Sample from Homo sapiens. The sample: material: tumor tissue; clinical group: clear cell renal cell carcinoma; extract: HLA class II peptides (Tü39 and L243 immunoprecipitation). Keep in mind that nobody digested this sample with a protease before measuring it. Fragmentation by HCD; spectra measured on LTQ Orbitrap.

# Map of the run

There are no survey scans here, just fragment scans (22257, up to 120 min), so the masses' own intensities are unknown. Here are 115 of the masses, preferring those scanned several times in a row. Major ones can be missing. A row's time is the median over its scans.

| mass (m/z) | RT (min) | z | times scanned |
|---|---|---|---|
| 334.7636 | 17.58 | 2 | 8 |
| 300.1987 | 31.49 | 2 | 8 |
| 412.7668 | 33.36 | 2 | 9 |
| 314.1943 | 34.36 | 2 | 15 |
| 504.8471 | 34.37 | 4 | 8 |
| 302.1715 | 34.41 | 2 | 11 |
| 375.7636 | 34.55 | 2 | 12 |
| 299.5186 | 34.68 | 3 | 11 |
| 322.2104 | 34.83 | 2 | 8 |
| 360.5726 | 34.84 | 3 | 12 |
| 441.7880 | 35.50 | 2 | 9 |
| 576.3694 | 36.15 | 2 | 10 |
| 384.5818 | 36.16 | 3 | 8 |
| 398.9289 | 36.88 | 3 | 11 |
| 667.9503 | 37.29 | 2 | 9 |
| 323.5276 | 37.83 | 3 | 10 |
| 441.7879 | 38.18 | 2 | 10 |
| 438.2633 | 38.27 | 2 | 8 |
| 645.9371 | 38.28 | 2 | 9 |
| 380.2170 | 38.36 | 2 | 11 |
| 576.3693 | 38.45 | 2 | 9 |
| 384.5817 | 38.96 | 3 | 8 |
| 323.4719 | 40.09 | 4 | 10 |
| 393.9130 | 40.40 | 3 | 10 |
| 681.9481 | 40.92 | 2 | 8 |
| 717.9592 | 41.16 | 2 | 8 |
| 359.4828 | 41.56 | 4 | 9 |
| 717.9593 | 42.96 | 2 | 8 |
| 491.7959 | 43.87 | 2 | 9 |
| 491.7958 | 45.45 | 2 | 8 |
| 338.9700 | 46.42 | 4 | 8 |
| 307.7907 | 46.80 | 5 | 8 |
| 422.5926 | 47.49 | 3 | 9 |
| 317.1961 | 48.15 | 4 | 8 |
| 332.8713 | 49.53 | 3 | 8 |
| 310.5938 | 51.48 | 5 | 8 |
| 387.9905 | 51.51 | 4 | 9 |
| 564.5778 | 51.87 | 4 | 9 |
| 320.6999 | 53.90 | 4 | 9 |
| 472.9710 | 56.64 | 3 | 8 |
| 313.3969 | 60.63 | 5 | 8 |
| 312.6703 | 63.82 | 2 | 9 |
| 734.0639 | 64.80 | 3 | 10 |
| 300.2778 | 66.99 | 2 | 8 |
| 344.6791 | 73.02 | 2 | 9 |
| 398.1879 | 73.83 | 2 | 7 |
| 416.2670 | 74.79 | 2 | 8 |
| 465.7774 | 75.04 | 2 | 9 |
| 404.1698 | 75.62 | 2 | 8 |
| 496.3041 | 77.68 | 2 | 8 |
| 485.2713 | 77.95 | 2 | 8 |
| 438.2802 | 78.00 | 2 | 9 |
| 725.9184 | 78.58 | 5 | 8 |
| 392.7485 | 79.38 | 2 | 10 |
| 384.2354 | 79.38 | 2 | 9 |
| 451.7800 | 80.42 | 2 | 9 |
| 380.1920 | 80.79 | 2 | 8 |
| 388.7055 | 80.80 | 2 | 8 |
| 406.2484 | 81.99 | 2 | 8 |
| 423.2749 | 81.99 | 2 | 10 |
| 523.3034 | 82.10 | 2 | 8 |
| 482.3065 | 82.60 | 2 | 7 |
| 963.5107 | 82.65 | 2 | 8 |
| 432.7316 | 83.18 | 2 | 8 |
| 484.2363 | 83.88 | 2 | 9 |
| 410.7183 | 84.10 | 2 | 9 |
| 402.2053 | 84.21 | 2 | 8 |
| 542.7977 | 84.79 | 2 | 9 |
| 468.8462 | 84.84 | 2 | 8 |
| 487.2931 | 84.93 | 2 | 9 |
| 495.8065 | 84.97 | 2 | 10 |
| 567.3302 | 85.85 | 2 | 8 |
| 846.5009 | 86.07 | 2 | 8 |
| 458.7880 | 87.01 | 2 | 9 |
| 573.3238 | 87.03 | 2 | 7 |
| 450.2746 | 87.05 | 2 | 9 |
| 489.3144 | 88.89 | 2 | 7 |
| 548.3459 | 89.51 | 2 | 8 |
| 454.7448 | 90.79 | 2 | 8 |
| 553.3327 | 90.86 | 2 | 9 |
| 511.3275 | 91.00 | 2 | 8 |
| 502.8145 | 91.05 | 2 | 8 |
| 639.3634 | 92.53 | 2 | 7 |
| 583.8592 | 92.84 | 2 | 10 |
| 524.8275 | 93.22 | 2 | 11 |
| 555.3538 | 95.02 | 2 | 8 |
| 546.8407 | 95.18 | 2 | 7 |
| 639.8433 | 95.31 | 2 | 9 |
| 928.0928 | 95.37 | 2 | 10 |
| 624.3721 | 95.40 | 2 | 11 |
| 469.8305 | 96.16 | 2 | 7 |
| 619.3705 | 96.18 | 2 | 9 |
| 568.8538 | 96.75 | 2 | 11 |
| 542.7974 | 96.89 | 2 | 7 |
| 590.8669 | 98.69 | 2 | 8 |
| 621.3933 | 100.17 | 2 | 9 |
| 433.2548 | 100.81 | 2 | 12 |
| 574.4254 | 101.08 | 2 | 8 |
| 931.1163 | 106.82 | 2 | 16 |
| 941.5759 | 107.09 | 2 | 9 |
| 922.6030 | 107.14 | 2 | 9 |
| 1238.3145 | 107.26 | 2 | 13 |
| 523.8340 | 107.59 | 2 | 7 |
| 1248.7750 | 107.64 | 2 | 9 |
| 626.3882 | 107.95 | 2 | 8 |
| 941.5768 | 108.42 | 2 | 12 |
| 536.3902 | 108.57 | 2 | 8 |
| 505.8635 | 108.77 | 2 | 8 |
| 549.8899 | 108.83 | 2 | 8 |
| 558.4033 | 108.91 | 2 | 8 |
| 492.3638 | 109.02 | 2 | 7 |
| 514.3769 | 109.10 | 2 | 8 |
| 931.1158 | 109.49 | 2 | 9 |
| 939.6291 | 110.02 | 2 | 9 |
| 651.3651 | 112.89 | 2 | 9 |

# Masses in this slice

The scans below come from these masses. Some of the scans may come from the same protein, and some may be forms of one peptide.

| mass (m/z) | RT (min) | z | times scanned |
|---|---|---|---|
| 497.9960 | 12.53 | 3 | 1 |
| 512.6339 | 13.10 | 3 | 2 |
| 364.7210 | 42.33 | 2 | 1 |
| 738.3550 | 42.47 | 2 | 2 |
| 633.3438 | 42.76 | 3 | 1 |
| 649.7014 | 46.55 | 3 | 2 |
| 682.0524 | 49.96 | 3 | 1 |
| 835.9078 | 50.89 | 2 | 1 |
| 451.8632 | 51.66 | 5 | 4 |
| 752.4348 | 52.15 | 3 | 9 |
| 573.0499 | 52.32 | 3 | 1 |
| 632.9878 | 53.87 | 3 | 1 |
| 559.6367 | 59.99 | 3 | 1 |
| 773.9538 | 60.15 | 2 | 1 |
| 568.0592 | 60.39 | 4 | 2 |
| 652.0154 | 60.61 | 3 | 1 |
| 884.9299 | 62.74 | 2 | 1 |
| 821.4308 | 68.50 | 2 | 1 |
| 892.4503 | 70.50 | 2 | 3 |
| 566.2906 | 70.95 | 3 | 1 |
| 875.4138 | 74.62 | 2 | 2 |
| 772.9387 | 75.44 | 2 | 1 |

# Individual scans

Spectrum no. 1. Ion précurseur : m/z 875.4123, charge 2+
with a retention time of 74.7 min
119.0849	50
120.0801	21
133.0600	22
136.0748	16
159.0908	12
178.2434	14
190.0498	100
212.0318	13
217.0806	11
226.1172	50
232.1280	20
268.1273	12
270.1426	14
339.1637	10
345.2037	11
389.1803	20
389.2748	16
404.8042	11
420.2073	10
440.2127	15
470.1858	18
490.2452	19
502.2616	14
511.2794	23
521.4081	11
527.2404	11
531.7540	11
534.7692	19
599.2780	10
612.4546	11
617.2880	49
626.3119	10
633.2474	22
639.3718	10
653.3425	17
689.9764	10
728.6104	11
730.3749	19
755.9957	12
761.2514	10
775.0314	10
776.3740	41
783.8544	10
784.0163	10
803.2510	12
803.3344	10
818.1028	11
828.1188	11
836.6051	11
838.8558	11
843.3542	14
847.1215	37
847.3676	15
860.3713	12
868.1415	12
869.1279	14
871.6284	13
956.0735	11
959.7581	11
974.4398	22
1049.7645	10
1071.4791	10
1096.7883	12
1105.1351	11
ID: DEPQYLDLPSTATSVN (high, 90%)
Peak assignments:
y1: 133.06
y2: 232.13
y4: 420.21
y8: 776.37
b4: 470.19
b5: 633.25
b8: 974.44
b7-H2O: 843.35
a2: 217.08
Y immonium: 136.07

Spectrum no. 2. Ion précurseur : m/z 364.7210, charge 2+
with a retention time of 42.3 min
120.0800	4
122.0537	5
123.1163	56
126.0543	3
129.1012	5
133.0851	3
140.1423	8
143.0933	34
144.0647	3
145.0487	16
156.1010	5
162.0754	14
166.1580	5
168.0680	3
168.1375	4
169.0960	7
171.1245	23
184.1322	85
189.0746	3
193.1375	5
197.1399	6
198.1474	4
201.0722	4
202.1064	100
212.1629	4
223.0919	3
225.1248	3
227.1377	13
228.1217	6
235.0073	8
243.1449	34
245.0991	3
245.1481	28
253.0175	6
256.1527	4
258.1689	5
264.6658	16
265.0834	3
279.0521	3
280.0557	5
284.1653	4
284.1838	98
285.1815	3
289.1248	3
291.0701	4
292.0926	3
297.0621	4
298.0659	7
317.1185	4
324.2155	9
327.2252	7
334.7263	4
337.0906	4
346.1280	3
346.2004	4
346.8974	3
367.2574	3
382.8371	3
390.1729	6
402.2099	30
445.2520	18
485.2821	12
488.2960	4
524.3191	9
ID: no reliable match

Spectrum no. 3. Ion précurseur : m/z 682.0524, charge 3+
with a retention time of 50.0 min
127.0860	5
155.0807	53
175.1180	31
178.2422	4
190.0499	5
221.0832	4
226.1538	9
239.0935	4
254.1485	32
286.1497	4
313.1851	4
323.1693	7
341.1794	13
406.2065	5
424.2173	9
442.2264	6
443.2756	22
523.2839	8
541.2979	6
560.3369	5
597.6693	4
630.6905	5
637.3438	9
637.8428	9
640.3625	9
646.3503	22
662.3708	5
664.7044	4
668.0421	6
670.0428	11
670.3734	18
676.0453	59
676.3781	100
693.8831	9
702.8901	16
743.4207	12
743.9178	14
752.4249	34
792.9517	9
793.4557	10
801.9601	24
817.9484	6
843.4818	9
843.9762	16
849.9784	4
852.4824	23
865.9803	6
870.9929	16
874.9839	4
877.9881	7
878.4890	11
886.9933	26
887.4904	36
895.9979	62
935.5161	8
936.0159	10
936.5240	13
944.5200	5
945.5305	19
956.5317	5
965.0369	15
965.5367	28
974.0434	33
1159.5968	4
ID: PGVSTVVLGAYDLRRRER (very high, 99%)
Peak assignments:
y1: 175.12
y6++: 443.28
y10++: 646.35
y11++: 702.89
y12++: 752.42
y13++: 801.96
y14++: 852.48
y15++: 896.00
y15+++: 597.67
y16++: 945.53
y16+++: 630.69
y17++: 974.04
b2: 155.08
b3: 254.15
b4: 341.18
b5: 442.23
b6: 541.30
b7: 640.36
b12: 1159.60
b16++: 870.99
b17++: 935.52
y2-H2O: 286.15
y10-H2O++: 637.34
y11-H2O++: 693.88
y12-H2O++: 743.42
y12-NH3++: 743.92
y14-H2O++: 843.48
y14-NH3++: 843.98
y15-H2O++: 886.99
y15-NH3++: 887.49
y16-H2O++: 936.52
y17-H2O++: 965.04
y17-NH3++: 965.54
b4-H2O: 323.17
b5-H2O: 424.22
b6-H2O: 523.28
a2: 127.09
a3: 226.15
a4: 313.19
precursor-H2O+++: 676.05
precursor-NH3+++: 676.38
y10-H2O++ isotope: 637.84
b17++ isotope: 936.02

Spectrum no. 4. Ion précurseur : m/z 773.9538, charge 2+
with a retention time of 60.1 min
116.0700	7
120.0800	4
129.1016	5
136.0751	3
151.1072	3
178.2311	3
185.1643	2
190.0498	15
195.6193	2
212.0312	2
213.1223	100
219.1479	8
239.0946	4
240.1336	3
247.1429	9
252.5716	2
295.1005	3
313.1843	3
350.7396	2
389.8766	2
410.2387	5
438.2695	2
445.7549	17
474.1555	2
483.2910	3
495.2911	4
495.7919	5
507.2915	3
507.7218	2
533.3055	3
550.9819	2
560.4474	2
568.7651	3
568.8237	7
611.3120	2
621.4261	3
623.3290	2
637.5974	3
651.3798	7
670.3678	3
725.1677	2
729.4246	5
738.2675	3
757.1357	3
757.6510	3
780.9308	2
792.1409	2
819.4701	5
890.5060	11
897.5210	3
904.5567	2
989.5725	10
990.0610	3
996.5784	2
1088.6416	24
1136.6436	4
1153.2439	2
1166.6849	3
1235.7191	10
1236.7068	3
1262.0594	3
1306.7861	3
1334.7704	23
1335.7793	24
ID: FVPSKVAPAPAAVVPP (very high, 99%)
Peak assignments:
y1: 116.07
y2: 213.12
b2: 247.14
b7: 729.42
b9: 897.52
b11++: 533.31
b12: 1136.64
b12++: 568.82
b13: 1235.72
b14: 1334.77
a2: 219.15
a14: 1306.79
int. APA: 240.13
int. PSK: 313.18
int. PAAVV: 438.27
int. PSKVA: 483.29
int. PAPAAV: 507.29
F immonium: 120.08
b13 isotope: 1236.71
b14 isotope: 1335.78

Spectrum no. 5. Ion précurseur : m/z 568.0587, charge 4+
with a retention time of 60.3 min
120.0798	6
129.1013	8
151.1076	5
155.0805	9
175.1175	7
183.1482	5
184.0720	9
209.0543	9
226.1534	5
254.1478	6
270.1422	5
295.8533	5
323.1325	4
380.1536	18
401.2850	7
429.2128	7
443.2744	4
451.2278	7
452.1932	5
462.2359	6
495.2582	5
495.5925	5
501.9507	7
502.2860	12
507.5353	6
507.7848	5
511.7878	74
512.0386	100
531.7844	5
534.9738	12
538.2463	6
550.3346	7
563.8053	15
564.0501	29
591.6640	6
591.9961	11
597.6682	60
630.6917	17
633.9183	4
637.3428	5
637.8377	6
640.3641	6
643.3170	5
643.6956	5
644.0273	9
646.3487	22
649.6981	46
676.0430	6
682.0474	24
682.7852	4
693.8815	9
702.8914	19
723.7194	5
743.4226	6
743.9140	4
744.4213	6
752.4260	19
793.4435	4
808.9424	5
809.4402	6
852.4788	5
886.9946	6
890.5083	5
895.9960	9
Compared with scan 3, the neutral mass is about 225.07 Da heavier. The peaks in common include that scan's y6++, y10++, y11++, y12++, y14++, y15++, y15+++ and y16+++. Shifted by that mass: scan 3's b2 to 380.15 (b4 here).
ID: [-17.0265]-QNPGVSTVVLGAYDLRRRER (very high, 99%)
Peak assignments:
y1: 175.12
y6++: 443.27
y6+++: 295.85
y10++: 646.35
y11++: 702.89
y12++: 752.43
y12+++: 501.95
y13+++: 534.97
y14++: 852.48
y15++: 896.00
y15+++: 597.67
y16+++: 630.69
y17+++: 649.70
y18+++: 682.05
y18++++: 511.79
b3: 323.13
b4: 380.15
y10-H2O++: 637.34
y10-NH3++: 637.84
y11-H2O++: 693.88
y12-H2O++: 743.42
y12-NH3++: 743.91
y13-NH3++: 793.44
y15-H2O++: 886.99
b2-NH3: 209.05
precursor-NH3++++: 563.81
int. PG: 155.08
int. PGV: 254.15
y12+++ isotope: 502.29
y18++++ isotope: 512.04
precursor-NH3++++ isotope: 564.05
y12-NH3++ isotope: 744.42

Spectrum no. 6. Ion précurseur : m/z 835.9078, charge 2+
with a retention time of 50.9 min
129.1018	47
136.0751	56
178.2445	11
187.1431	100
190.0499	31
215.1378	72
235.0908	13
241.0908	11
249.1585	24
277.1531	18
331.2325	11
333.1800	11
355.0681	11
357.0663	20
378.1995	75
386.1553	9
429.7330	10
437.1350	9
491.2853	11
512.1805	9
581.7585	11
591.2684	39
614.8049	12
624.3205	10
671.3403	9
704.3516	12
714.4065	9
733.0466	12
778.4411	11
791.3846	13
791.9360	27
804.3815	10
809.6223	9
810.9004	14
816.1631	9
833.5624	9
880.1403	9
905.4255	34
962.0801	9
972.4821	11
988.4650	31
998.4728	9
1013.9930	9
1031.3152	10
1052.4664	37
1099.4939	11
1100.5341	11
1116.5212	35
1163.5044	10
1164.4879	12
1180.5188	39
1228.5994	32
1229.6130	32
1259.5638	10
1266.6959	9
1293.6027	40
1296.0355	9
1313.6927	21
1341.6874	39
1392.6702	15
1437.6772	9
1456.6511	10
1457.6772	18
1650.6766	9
ID: TLYLQM[+15.9949]NSLRAEDT (very high, 99%)
Peak assignments:
y2: 235.09
y5: 591.27
y6: 704.35
y7: 791.38
y8: 905.43
y9: 1052.47
y10: 1180.52
y11: 1293.60
y12: 1456.65
b2: 215.14
b3: 378.20
b4: 491.29
y9-CH4SO: 988.47
y10-CH4SO: 1116.52
y10-H2O++: 581.76
y11-CH4SO: 1229.61
y12-CH4SO: 1392.67
a2: 187.14
int. LY-CO: 249.16
int. LY: 277.15
Y immonium: 136.08
y12 isotope: 1457.68

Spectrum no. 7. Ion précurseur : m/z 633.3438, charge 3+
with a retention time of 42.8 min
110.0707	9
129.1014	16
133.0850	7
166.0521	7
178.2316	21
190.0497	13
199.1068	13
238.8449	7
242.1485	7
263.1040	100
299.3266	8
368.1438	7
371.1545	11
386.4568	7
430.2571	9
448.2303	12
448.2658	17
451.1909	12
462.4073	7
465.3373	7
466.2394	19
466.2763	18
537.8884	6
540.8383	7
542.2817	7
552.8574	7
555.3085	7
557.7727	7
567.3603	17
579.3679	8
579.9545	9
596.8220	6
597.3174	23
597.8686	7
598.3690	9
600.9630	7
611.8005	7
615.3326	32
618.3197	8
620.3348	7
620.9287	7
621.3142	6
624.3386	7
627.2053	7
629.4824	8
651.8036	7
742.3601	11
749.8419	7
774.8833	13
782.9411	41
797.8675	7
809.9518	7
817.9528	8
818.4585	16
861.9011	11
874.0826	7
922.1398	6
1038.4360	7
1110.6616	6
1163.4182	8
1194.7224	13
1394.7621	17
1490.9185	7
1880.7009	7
ID: LQGGAKRVIISAPSADAPM[+15.9949] (high, 90%)
Peak assignments:
y1: 166.05
y2: 263.10
b2: 242.15
b12: 1194.72
b12++: 597.87
b16++: 782.94
b17++: 818.46
y2-CH4SO: 199.11
b17-NH3++: 809.95
int. PSAD: 371.15
b12++ isotope: 598.37

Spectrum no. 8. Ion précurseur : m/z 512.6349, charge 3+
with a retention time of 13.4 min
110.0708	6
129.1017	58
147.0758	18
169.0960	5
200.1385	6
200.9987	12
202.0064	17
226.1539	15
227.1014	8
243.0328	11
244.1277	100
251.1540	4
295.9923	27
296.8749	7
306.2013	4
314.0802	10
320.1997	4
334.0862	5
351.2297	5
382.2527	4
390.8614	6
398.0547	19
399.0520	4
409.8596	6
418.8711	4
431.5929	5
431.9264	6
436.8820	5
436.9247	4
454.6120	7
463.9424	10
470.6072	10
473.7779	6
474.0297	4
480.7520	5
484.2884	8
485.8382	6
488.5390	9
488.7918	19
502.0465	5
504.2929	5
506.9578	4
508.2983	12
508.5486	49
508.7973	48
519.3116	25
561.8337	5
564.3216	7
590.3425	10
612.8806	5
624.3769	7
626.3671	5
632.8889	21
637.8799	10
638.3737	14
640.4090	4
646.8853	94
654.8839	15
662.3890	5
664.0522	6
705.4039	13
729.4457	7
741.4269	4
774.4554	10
ID: RPKHPIKHQGLPQ (very high, 99%)
Peak assignments:
y1: 147.08
y2: 244.13
b3: 382.25
b4: 519.31
b6: 729.45
b9++: 561.83
b10++: 590.34
b11++: 646.89
y2-NH3: 227.10
b4-H2O++: 251.15
b8-H2O++: 488.79
b11-H2O++: 637.88
b11-NH3++: 638.37
precursor-NH3+++: 506.96
H immonium: 110.07

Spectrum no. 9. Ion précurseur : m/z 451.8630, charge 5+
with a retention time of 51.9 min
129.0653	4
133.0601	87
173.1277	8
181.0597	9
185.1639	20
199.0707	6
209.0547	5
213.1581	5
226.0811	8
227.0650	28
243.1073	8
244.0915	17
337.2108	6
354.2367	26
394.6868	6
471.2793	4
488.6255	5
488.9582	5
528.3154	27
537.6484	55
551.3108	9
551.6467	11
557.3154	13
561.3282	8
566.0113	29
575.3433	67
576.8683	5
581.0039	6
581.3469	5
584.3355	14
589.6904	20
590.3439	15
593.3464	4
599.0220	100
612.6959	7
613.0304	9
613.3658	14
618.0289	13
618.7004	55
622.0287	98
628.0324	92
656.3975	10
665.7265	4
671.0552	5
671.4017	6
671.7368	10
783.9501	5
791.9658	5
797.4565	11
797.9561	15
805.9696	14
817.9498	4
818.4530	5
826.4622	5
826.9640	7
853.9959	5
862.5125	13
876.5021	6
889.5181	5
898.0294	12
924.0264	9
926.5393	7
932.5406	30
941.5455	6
ID: IVGGRKARPRQFPFLASIQN (high, 90%)
Peak assignments:
y1: 133.06
b2: 213.16
b13+++: 488.63
b14++: 805.97
b14+++: 537.65
b15++: 862.51
b15+++: 575.34
b16++: 898.03
b16+++: 599.02
b17++: 941.55
b17+++: 628.03
b18+++: 665.73
y2-H2O: 243.11
y2-NH3: 244.09
b14-NH3++: 797.46
b15-NH3++: 854.00
b16-NH3++: 889.52
b17-H2O++: 932.54
a2: 185.16
b13+++ isotope: 488.96
b14-NH3++ isotope: 797.96

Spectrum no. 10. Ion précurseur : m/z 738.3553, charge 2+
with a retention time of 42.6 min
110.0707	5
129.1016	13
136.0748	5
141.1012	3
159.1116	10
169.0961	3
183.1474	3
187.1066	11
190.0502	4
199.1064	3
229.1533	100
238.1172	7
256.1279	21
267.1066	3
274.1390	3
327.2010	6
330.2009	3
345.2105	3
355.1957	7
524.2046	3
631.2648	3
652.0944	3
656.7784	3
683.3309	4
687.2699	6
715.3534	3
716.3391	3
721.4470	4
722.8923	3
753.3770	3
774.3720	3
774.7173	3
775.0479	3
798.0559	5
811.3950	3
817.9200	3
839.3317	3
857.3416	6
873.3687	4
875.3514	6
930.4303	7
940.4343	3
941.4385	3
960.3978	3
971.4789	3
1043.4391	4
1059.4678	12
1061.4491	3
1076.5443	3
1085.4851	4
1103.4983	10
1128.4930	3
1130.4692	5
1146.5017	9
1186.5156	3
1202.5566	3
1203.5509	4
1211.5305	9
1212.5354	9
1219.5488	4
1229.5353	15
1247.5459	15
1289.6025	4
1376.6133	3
ID: VSSVYEQHESTPL (very high, 99%)
Peak assignments:
y2: 229.15
y3: 330.20
y6: 683.33
y7: 811.40
y8: 940.43
y9: 1103.50
y10: 1202.56
y11: 1289.60
y12: 1376.61
b2: 187.11
b3: 274.14
b8: 930.43
b9: 1059.47
b10: 1146.50
b11: 1247.55
y9-H2O: 1085.49
b2-H2O: 169.10
b3-H2O: 256.13
b4-H2O: 355.20
b10-H2O: 1128.49
b11-H2O: 1229.54
a2: 159.11
a11: 1219.55
int. TP: 199.11
int. HE: 267.11
int. EQHE: 524.20
H immonium: 110.07
Y immonium: 136.07
y8 isotope: 941.44
y10 isotope: 1203.55

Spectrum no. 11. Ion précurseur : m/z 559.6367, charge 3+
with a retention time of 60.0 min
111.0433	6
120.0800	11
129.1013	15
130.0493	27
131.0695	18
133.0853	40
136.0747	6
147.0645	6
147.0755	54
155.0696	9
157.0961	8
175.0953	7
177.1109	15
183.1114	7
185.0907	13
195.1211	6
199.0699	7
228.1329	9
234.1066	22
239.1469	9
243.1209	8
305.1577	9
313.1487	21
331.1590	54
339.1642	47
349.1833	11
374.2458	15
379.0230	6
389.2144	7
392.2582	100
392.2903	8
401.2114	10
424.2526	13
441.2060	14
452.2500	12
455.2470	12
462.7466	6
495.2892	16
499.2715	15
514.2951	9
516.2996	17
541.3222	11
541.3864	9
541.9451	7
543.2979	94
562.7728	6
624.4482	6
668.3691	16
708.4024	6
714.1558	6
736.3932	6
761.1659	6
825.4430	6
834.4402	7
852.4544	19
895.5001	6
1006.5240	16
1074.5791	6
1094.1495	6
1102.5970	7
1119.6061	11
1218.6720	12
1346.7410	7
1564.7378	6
ID: [-17.0265]-QVQLQQSGPGLVKPSQ (very high, 99%)
Peak assignments:
y1: 147.08
y2: 234.11
y3: 331.16
b3: 339.16
b4: 452.25
b10: 1006.52
b11: 1119.61
b12: 1218.67
b13: 1346.74
y1-NH3: 130.05
y3-H2O: 313.15
b8-H2O: 834.44
a2: 183.11
a4: 424.25

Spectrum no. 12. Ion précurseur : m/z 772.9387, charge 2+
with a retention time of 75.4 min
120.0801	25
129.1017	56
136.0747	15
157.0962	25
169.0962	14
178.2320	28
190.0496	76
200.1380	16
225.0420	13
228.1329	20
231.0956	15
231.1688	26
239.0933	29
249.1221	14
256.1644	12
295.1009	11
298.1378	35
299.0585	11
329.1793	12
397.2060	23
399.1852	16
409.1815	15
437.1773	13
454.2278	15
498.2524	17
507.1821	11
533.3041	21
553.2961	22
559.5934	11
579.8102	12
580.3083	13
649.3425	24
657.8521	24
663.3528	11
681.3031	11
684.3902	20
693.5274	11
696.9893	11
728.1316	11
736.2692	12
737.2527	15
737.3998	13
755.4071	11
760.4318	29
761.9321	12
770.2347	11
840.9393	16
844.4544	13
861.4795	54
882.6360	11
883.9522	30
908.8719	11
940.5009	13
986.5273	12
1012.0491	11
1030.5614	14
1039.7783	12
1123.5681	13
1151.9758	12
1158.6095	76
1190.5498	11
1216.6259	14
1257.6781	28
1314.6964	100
ID: GKTFVNITPAEVGVL (high, 90%)
Peak assignments:
y2: 231.17
y7: 684.39
b5: 533.30
b7: 760.43
b8: 861.48
b11: 1158.61
b11++: 579.81
b12: 1257.68
b13: 1314.70
b13++: 657.85
b2-NH3: 169.10
b8-NH3: 844.45
b13-NH3++: 649.34
int. VGV: 256.16
int. PAE: 298.14
int. NIT: 329.18
int. PAEV: 397.21
int. TPAE: 399.19
int. PAEVG: 454.23
int. PAEVGV: 553.30
F immonium: 120.08
b11++ isotope: 580.31

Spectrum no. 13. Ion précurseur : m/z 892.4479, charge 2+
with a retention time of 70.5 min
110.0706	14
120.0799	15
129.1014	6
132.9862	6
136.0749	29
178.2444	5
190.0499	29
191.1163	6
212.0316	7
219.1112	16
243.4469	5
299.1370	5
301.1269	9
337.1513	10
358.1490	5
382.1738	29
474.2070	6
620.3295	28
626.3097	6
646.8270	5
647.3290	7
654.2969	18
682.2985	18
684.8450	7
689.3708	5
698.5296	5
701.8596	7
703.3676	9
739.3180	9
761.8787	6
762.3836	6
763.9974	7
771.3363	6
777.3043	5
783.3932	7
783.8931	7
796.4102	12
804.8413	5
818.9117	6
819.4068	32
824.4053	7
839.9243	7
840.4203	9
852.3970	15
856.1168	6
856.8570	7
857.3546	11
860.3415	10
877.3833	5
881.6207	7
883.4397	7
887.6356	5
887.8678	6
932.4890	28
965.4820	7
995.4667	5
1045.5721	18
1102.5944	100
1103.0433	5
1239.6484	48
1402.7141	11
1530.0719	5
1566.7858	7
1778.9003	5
ID: FAYYHGLLGNRLWSS (very high, 99%)
Peak assignments:
y6: 762.38
y7: 819.41
y8: 932.49
y9: 1045.57
y10: 1102.59
y11: 1239.65
y11++: 620.33
y12: 1402.71
y12++: 701.86
y13++: 783.39
y14++: 818.91
b2: 219.11
b3: 382.17
b5: 682.30
b6: 739.32
b7: 852.40
b8: 965.48
b11++: 646.83
b12++: 703.37
b13++: 796.41
b14++: 839.92
a2: 191.12
a5: 654.30
a7: 824.41
precursor-H2O++: 883.44
int. YH: 301.13
int. YHG: 358.15
H immonium: 110.07
F immonium: 120.08
Y immonium: 136.07
b11++ isotope: 647.33
y13++ isotope: 783.89
b14++ isotope: 840.42

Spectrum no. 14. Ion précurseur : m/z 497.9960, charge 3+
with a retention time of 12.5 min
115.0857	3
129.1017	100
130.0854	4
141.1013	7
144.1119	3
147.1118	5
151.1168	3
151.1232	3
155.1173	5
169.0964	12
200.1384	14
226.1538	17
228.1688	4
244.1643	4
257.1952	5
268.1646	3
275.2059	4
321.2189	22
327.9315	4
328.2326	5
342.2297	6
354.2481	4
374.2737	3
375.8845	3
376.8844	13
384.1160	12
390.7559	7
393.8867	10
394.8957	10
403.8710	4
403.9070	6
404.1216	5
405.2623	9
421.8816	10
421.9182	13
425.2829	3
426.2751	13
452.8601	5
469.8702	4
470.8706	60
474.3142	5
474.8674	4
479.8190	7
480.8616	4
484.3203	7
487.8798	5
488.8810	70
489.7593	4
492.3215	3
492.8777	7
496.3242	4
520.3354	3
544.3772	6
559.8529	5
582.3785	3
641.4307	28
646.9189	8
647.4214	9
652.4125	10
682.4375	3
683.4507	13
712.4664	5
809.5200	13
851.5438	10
ID: AKGKKVAPAPAVVKK (very high, 99%)
Peak assignments:
y1: 147.11
y2: 275.21
y3: 374.27
y5: 544.38
y6: 641.43
y6++: 321.22
y7: 712.47
y8: 809.52
y8++: 405.26
y13++: 646.92
y14+++: 474.31
b2: 200.14
b7: 683.45
b7++: 342.23
b8++: 390.76
b9: 851.54
b9++: 426.28
b12++: 559.85
y1-H2O: 129.10
y1-NH3: 130.09
y2-H2O: 257.20
b5-NH3: 496.32
precursor-NH3+++: 492.32
int. VAP: 268.16
y13++ isotope: 647.42

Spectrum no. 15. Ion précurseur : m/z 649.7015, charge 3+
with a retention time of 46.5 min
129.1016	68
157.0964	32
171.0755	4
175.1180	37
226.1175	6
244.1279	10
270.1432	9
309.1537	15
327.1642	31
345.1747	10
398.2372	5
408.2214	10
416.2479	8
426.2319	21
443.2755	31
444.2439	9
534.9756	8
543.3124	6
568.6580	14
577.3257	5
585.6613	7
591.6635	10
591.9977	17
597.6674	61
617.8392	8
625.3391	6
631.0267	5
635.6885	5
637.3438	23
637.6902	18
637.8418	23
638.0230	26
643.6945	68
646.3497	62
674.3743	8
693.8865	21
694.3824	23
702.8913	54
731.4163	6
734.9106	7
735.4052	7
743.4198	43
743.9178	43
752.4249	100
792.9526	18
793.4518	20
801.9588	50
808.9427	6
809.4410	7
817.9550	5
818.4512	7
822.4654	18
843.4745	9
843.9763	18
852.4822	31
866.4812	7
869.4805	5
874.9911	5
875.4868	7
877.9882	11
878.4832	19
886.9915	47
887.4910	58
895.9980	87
Relative to scan 3, this peptide measures about 97.05 Da lighter. The peaks in common include scan 3's y6++, y10++, y11++, y12++, y13++, y14++, y15++ and y15+++. Shifted by that mass: that scan's b3 to 157.10 (b2 here), b4 to 244.13 (b3 here), b5 to 345.17 (b4 here), b6 to 444.24 (b5 here), b7 to 543.31 (b6 here).
ID: GVSTVVLGAYDLRRRER (very high, 99%)
Peak assignments:
y1: 175.12
y6++: 443.28
y9++: 617.84
y10++: 646.35
y11++: 702.89
y12++: 752.42
y13++: 801.96
y14++: 852.48
y14+++: 568.66
y15++: 896.00
y15+++: 597.67
b2: 157.10
b3: 244.13
b4: 345.17
b5: 444.24
b6: 543.31
b15++: 822.47
b16++: 886.99
y10-H2O++: 637.34
y10-NH3++: 637.84
y11-H2O++: 693.89
y11-NH3++: 694.38
y12-H2O++: 743.42
y12-NH3++: 743.92
y13-H2O++: 792.95
y13-NH3++: 793.45
y14-H2O++: 843.47
y14-NH3++: 843.98
y15-NH3++: 887.49
b3-H2O: 226.12
b4-H2O: 327.16
b5-H2O: 426.23
b14-H2O++: 735.41
b16-H2O++: 877.99
a2: 129.10
a5: 416.25
precursor-H2O+++: 643.69
b16-H2O++ isotope: 878.48

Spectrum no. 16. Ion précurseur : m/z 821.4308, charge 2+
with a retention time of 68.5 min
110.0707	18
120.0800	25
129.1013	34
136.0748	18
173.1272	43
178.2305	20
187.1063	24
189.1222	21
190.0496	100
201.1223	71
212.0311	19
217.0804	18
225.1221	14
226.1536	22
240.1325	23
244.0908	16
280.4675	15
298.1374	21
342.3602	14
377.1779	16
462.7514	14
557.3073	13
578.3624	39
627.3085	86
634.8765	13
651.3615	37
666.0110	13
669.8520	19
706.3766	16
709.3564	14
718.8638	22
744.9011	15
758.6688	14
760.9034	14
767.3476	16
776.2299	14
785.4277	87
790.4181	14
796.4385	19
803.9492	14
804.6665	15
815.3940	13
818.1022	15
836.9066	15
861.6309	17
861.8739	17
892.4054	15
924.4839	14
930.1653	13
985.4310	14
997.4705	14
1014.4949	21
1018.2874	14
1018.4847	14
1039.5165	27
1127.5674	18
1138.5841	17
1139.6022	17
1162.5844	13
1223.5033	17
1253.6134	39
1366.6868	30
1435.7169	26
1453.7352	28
ID: [-17.0265]-QKPKISMQDVDLSLG (very high, 99%)
Peak assignments:
y2: 189.12
b2: 240.13
b5: 578.36
b7: 796.44
b8: 924.48
b8++: 462.75
b9: 1039.52
b10: 1138.58
b11: 1253.61
b11++: 627.31
b12: 1366.69
b13: 1453.74
b13-H2O: 1435.72
int. PKISM: 557.31
b10 isotope: 1139.60

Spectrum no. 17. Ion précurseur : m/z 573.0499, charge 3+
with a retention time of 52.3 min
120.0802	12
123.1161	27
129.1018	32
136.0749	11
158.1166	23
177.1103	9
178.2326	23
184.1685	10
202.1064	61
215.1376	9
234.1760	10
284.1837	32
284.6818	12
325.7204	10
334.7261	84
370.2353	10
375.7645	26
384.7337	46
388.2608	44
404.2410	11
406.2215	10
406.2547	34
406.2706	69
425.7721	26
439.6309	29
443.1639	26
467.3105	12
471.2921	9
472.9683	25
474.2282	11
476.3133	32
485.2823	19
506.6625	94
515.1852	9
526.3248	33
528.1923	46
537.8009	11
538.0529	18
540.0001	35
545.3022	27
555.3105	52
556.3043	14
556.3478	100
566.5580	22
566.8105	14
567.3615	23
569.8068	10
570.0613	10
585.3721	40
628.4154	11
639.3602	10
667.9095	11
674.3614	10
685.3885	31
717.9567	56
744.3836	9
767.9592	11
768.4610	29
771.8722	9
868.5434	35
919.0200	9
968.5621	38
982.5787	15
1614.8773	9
ID: none found

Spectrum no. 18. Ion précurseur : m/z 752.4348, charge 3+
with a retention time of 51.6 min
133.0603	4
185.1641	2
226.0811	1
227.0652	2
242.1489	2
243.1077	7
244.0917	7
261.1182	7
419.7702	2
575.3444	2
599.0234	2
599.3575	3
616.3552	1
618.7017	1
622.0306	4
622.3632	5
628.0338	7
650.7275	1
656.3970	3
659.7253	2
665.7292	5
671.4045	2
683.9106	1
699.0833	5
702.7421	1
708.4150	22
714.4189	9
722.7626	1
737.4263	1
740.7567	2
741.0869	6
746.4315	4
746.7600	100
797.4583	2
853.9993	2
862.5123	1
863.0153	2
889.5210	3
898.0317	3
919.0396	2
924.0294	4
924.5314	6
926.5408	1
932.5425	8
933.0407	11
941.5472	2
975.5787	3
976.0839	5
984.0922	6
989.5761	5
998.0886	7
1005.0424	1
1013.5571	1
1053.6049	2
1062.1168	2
Same neutral mass as scan 9, at another charge and at about the same time. Recurring here: scan 9's b15++, b16++, b17++ and y1.
ID: IVGGRKARPRQFPFLASIQN (high, 90%)
Peak assignments:
y1: 133.06
y2: 261.12
b8++: 419.77
b12++: 683.91
b15++: 862.51
b16++: 898.03
b17++: 941.55
b18++: 998.09
b19++: 1062.12
y2-H2O: 243.11
y2-NH3: 244.09
y18-NH3++: 1013.56
b14-NH3++: 797.46
b15-NH3++: 854.00
b16-NH3++: 889.52
b17-H2O++: 932.54
b17-NH3++: 933.04
b18-NH3++: 989.58
b19-NH3++: 1053.60
a2: 185.16
precursor-H2O+++: 746.43
precursor-NH3+++: 746.76
int. IQ: 242.15
b15++ isotope: 863.02

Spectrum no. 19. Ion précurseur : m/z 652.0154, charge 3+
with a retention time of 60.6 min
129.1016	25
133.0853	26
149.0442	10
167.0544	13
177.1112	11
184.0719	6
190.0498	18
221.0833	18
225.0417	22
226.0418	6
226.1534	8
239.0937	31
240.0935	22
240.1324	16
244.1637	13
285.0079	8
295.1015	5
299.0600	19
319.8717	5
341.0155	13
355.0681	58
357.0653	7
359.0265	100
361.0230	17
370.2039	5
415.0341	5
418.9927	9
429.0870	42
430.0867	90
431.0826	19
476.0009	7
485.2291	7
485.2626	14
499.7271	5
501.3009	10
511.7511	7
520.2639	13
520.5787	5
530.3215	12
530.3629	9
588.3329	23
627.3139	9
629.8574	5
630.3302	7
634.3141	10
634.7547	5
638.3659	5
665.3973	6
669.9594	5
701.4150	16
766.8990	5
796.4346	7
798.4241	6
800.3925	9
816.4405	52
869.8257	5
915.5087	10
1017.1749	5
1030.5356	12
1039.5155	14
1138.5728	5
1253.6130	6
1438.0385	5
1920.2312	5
Relative to scan 16, the neutral mass is about 312.18 Da heavier. Shared peaks include scan 16's b2, b7, b9, b10, b11 and b11++. Shifted by that mass: that scan's y2 to 501.30 (y5 here).
ID: [-17.0265]-QKPKISMQDVDLSLGSPK (very high, 99%)
Peak assignments:
y2: 244.16
y5: 501.30
y6: 588.33
y7: 701.42
y8: 816.44
y9: 915.51
y10: 1030.54
b2: 240.13
b6: 665.40
b7: 796.43
b9: 1039.52
b9++: 520.26
b10: 1138.57
b11: 1253.61
b11++: 627.31
y1-H2O: 129.10
y2-H2O: 226.15
y4-H2O: 370.20
y8-H2O: 798.42
b9-NH3++: 511.75

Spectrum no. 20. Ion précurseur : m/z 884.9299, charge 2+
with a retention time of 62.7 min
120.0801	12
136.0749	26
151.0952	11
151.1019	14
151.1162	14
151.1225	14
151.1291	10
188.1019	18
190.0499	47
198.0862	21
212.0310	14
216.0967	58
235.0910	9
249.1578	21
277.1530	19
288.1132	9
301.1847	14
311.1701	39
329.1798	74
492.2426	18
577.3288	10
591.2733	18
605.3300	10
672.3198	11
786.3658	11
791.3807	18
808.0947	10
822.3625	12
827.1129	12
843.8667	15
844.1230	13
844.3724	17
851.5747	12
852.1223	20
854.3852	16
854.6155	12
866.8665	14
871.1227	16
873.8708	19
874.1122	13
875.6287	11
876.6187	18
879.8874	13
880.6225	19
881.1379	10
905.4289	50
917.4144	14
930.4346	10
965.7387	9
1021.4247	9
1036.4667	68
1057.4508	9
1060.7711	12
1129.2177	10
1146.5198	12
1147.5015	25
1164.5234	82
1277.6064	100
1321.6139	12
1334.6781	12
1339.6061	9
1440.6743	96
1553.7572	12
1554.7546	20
Relative to scan 6, this peptide measures about 98.04 Da heavier. The peaks in common include scan 6's y2, y5, y7 and y8.
ID: NTLYLQMNSLRAEDT (very high, 99%)
Peak assignments:
y2: 235.09
y5: 591.27
y7: 791.38
y8: 905.43
y9: 1036.47
y10: 1164.52
y11: 1277.61
y12: 1440.67
y13: 1553.76
b2: 216.10
b3: 329.18
b4: 492.24
b5: 605.33
b11: 1334.68
y10-H2O: 1146.52
y10-NH3: 1147.50
b2-H2O: 198.09
b3-H2O: 311.17
a2: 188.10
a3: 301.18
a5: 577.33
int. LY-CO: 249.16
int. LY: 277.15
Y immonium: 136.07
y13 isotope: 1554.75

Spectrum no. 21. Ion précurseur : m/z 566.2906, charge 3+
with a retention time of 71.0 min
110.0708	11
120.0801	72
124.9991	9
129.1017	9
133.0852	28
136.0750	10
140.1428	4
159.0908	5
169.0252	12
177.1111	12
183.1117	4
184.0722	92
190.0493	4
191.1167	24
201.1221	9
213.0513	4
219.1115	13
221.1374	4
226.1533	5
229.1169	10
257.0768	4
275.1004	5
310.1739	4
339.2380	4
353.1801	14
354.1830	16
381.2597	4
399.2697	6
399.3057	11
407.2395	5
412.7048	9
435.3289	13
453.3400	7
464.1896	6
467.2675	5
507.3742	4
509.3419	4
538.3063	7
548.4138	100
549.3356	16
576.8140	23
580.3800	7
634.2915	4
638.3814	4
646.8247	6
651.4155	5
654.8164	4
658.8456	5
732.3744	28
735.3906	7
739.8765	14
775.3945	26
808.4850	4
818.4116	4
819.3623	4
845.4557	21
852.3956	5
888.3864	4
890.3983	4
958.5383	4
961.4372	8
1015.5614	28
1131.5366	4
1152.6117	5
Against scan 13, this peptide measures about 87.03 Da lighter. Recurring here: that scan's b2, b7 and b11++. Shifted by that mass: that scan's y7 to 732.37 (y6 here), y8 to 845.46 (y7 here), y9 to 958.54 (y8 here), y10 to 1015.56 (y9 here), y11 to 1152.61 (y10 here).
ID: FAYYHGLLGNRLWS (very high, 99%)
Peak assignments:
y6: 732.37
y7: 845.46
y8: 958.54
y9: 1015.56
y10: 1152.61
y10++: 576.81
y12++: 739.88
y13++: 775.39
b2: 219.11
b7: 852.40
b11++: 646.82
a2: 191.12
a3: 354.18
int. YYH: 464.19
H immonium: 110.07
F immonium: 120.08
Y immonium: 136.08
W immonium: 159.09

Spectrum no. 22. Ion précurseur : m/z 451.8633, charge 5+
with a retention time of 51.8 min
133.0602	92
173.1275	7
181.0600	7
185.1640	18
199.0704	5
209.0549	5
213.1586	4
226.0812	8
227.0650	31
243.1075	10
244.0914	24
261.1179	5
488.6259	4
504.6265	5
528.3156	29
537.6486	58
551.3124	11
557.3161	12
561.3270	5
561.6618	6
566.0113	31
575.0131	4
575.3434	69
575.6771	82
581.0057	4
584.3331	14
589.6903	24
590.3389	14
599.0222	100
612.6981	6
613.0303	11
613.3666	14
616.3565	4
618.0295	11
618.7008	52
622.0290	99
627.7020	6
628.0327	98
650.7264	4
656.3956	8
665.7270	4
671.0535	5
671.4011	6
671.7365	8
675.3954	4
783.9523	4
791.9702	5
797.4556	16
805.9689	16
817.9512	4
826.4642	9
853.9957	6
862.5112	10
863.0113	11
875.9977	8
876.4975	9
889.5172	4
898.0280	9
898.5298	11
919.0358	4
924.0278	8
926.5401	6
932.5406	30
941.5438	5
Same precursor as scan 9 and at about the same time. The peaks in common include that scan's b15++, b15+++, b16++, b16+++, b17++, b17+++, b18+++ and y1.
ID: IVGGRKARPRQFPFLASIQN (high, 90%)
Peak assignments:
y1: 133.06
y2: 261.12
b2: 213.16
b13+++: 488.63
b14++: 805.97
b14+++: 537.65
b15++: 862.51
b15+++: 575.34
b16++: 898.03
b16+++: 599.02
b17++: 941.54
b17+++: 628.03
b18+++: 665.73
y2-H2O: 243.11
y2-NH3: 244.09
b12-NH3++: 675.40
b14-NH3++: 797.46
b15-NH3++: 854.00
b16-NH3++: 889.52
b17-H2O++: 932.54
a2: 185.16
b15+++ isotope: 575.68
b15++ isotope: 863.01
b16++ isotope: 898.53

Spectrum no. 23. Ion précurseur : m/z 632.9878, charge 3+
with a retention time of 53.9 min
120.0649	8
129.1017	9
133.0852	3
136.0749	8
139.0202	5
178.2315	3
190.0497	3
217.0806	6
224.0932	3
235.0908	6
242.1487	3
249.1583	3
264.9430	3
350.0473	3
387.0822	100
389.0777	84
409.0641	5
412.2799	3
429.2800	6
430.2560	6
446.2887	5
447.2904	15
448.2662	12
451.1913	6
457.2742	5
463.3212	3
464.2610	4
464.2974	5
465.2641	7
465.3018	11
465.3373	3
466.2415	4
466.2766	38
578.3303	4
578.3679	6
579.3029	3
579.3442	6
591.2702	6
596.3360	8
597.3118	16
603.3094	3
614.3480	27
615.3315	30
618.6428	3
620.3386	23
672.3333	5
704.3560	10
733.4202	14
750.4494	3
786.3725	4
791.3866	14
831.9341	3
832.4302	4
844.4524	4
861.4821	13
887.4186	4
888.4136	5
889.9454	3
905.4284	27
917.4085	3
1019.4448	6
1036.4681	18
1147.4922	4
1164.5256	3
Compared with scan 20, the neutral mass is about 128.10 Da heavier. The peaks in common include scan 20's y2, y5, y7, y8, y9 and y10. Moved by the same mass: that scan's b3 to 457.27 (b4 here), b4 to 620.34 (b5 here), b5 to 733.42 (b6 here).
ID: KNTLYLQMNSLRAEDT (very high, 99%)
Peak assignments:
y1: 120.06
y2: 235.09
y5: 591.27
y6: 704.36
y7: 791.39
y8: 905.43
y9: 1036.47
y10: 1164.53
b4: 457.27
b5: 620.34
b6: 733.42
b7: 861.48
b14++: 831.93
y2-H2O: 217.08
y8-H2O: 887.42
y9-NH3: 1019.44
y10-NH3: 1147.49
b5-NH3: 603.31
b7-NH3: 844.45
a4: 429.28
Y immonium: 136.07
b14++ isotope: 832.43
y8-H2O isotope: 888.41

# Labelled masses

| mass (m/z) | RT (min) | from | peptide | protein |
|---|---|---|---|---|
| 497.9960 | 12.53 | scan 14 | AKGKKVAPAPAVVKK | RPL7A |
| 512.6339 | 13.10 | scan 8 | RPKHPIKHQGLPQ | CSN1S1 of Bos taurus, a contaminant |
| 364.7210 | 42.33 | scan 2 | no label | - |
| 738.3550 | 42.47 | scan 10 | VSSVYEQHESTPL | FN1 |
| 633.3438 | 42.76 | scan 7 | LQGGAKRVIISAPSADAPM[+15.9949] | GAPDH |
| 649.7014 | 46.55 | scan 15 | GVSTVVLGAYDLRRRER | AZU1 |
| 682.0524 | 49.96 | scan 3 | PGVSTVVLGAYDLRRRER | AZU1 |
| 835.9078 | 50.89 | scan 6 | TLYLQM[+15.9949]NSLRAEDT | IGHV3-30-5 (or a close relative) |
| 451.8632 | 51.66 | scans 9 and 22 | IVGGRKARPRQFPFLASIQN | AZU1 |
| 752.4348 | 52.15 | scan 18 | IVGGRKARPRQFPFLASIQN | AZU1 |
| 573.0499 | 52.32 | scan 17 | no label | - |
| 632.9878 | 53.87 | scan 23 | KNTLYLQMNSLRAEDT | IGHV3-30-5 (or a close relative) |
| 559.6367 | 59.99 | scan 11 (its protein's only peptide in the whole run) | [-17.0265]-QVQLQQSGPGLVKPSQ | IGHV6-1 (rests on one peptide) |
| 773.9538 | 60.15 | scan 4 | FVPSKVAPAPAAVVPP | DLAT |
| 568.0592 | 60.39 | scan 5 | [-17.0265]-QNPGVSTVVLGAYDLRRRER | AZU1 |
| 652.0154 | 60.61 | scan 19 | [-17.0265]-QKPKISMQDVDLSLGSPK | AHNAK |
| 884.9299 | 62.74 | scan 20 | NTLYLQMNSLRAEDT | IGHV3-30-5 (or a close relative) |
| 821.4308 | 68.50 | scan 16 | [-17.0265]-QKPKISMQDVDLSLG | AHNAK |
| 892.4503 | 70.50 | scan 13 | FAYYHGLLGNRLWSS | CTSA |
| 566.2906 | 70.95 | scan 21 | FAYYHGLLGNRLWS | CTSA |
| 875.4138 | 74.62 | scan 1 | DEPQYLDLPSTATSVN | FN1 |
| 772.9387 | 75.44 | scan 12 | GKTFVNITPAEVGVL | PFN1 |

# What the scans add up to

- Scans 1 and 10: 2 peptides of Fibronectin (FN1, P02751). These scans cover residues 761-776 and 1429-1441 of its 2477 residues.
- Scans 3, 5, 9, 15, 18 and 22: 4 peptides of Azurocidin (AZU1, P20160). These scans cover residues 27-46 and 72-91 of its 251 residues.
- Scans 6, 20 and 23: 3 peptides of Immunoglobulin heavy variable 3-30-5 (IGHV3-30-5, P0DP03). These scans cover residues 95-110 of its 117 residues. Each could also come from a close relative.
- Scans 13 and 21: 2 peptides of Lysosomal protective protein (CTSA, P10619). These scans cover residues 221-235 of its 480 residues.
- Scans 16 and 19: 2 peptides of Neuroblast differentiation-associated protein AHNAK (AHNAK, Q09666). These scans cover residues 496-513 of its 5890 residues.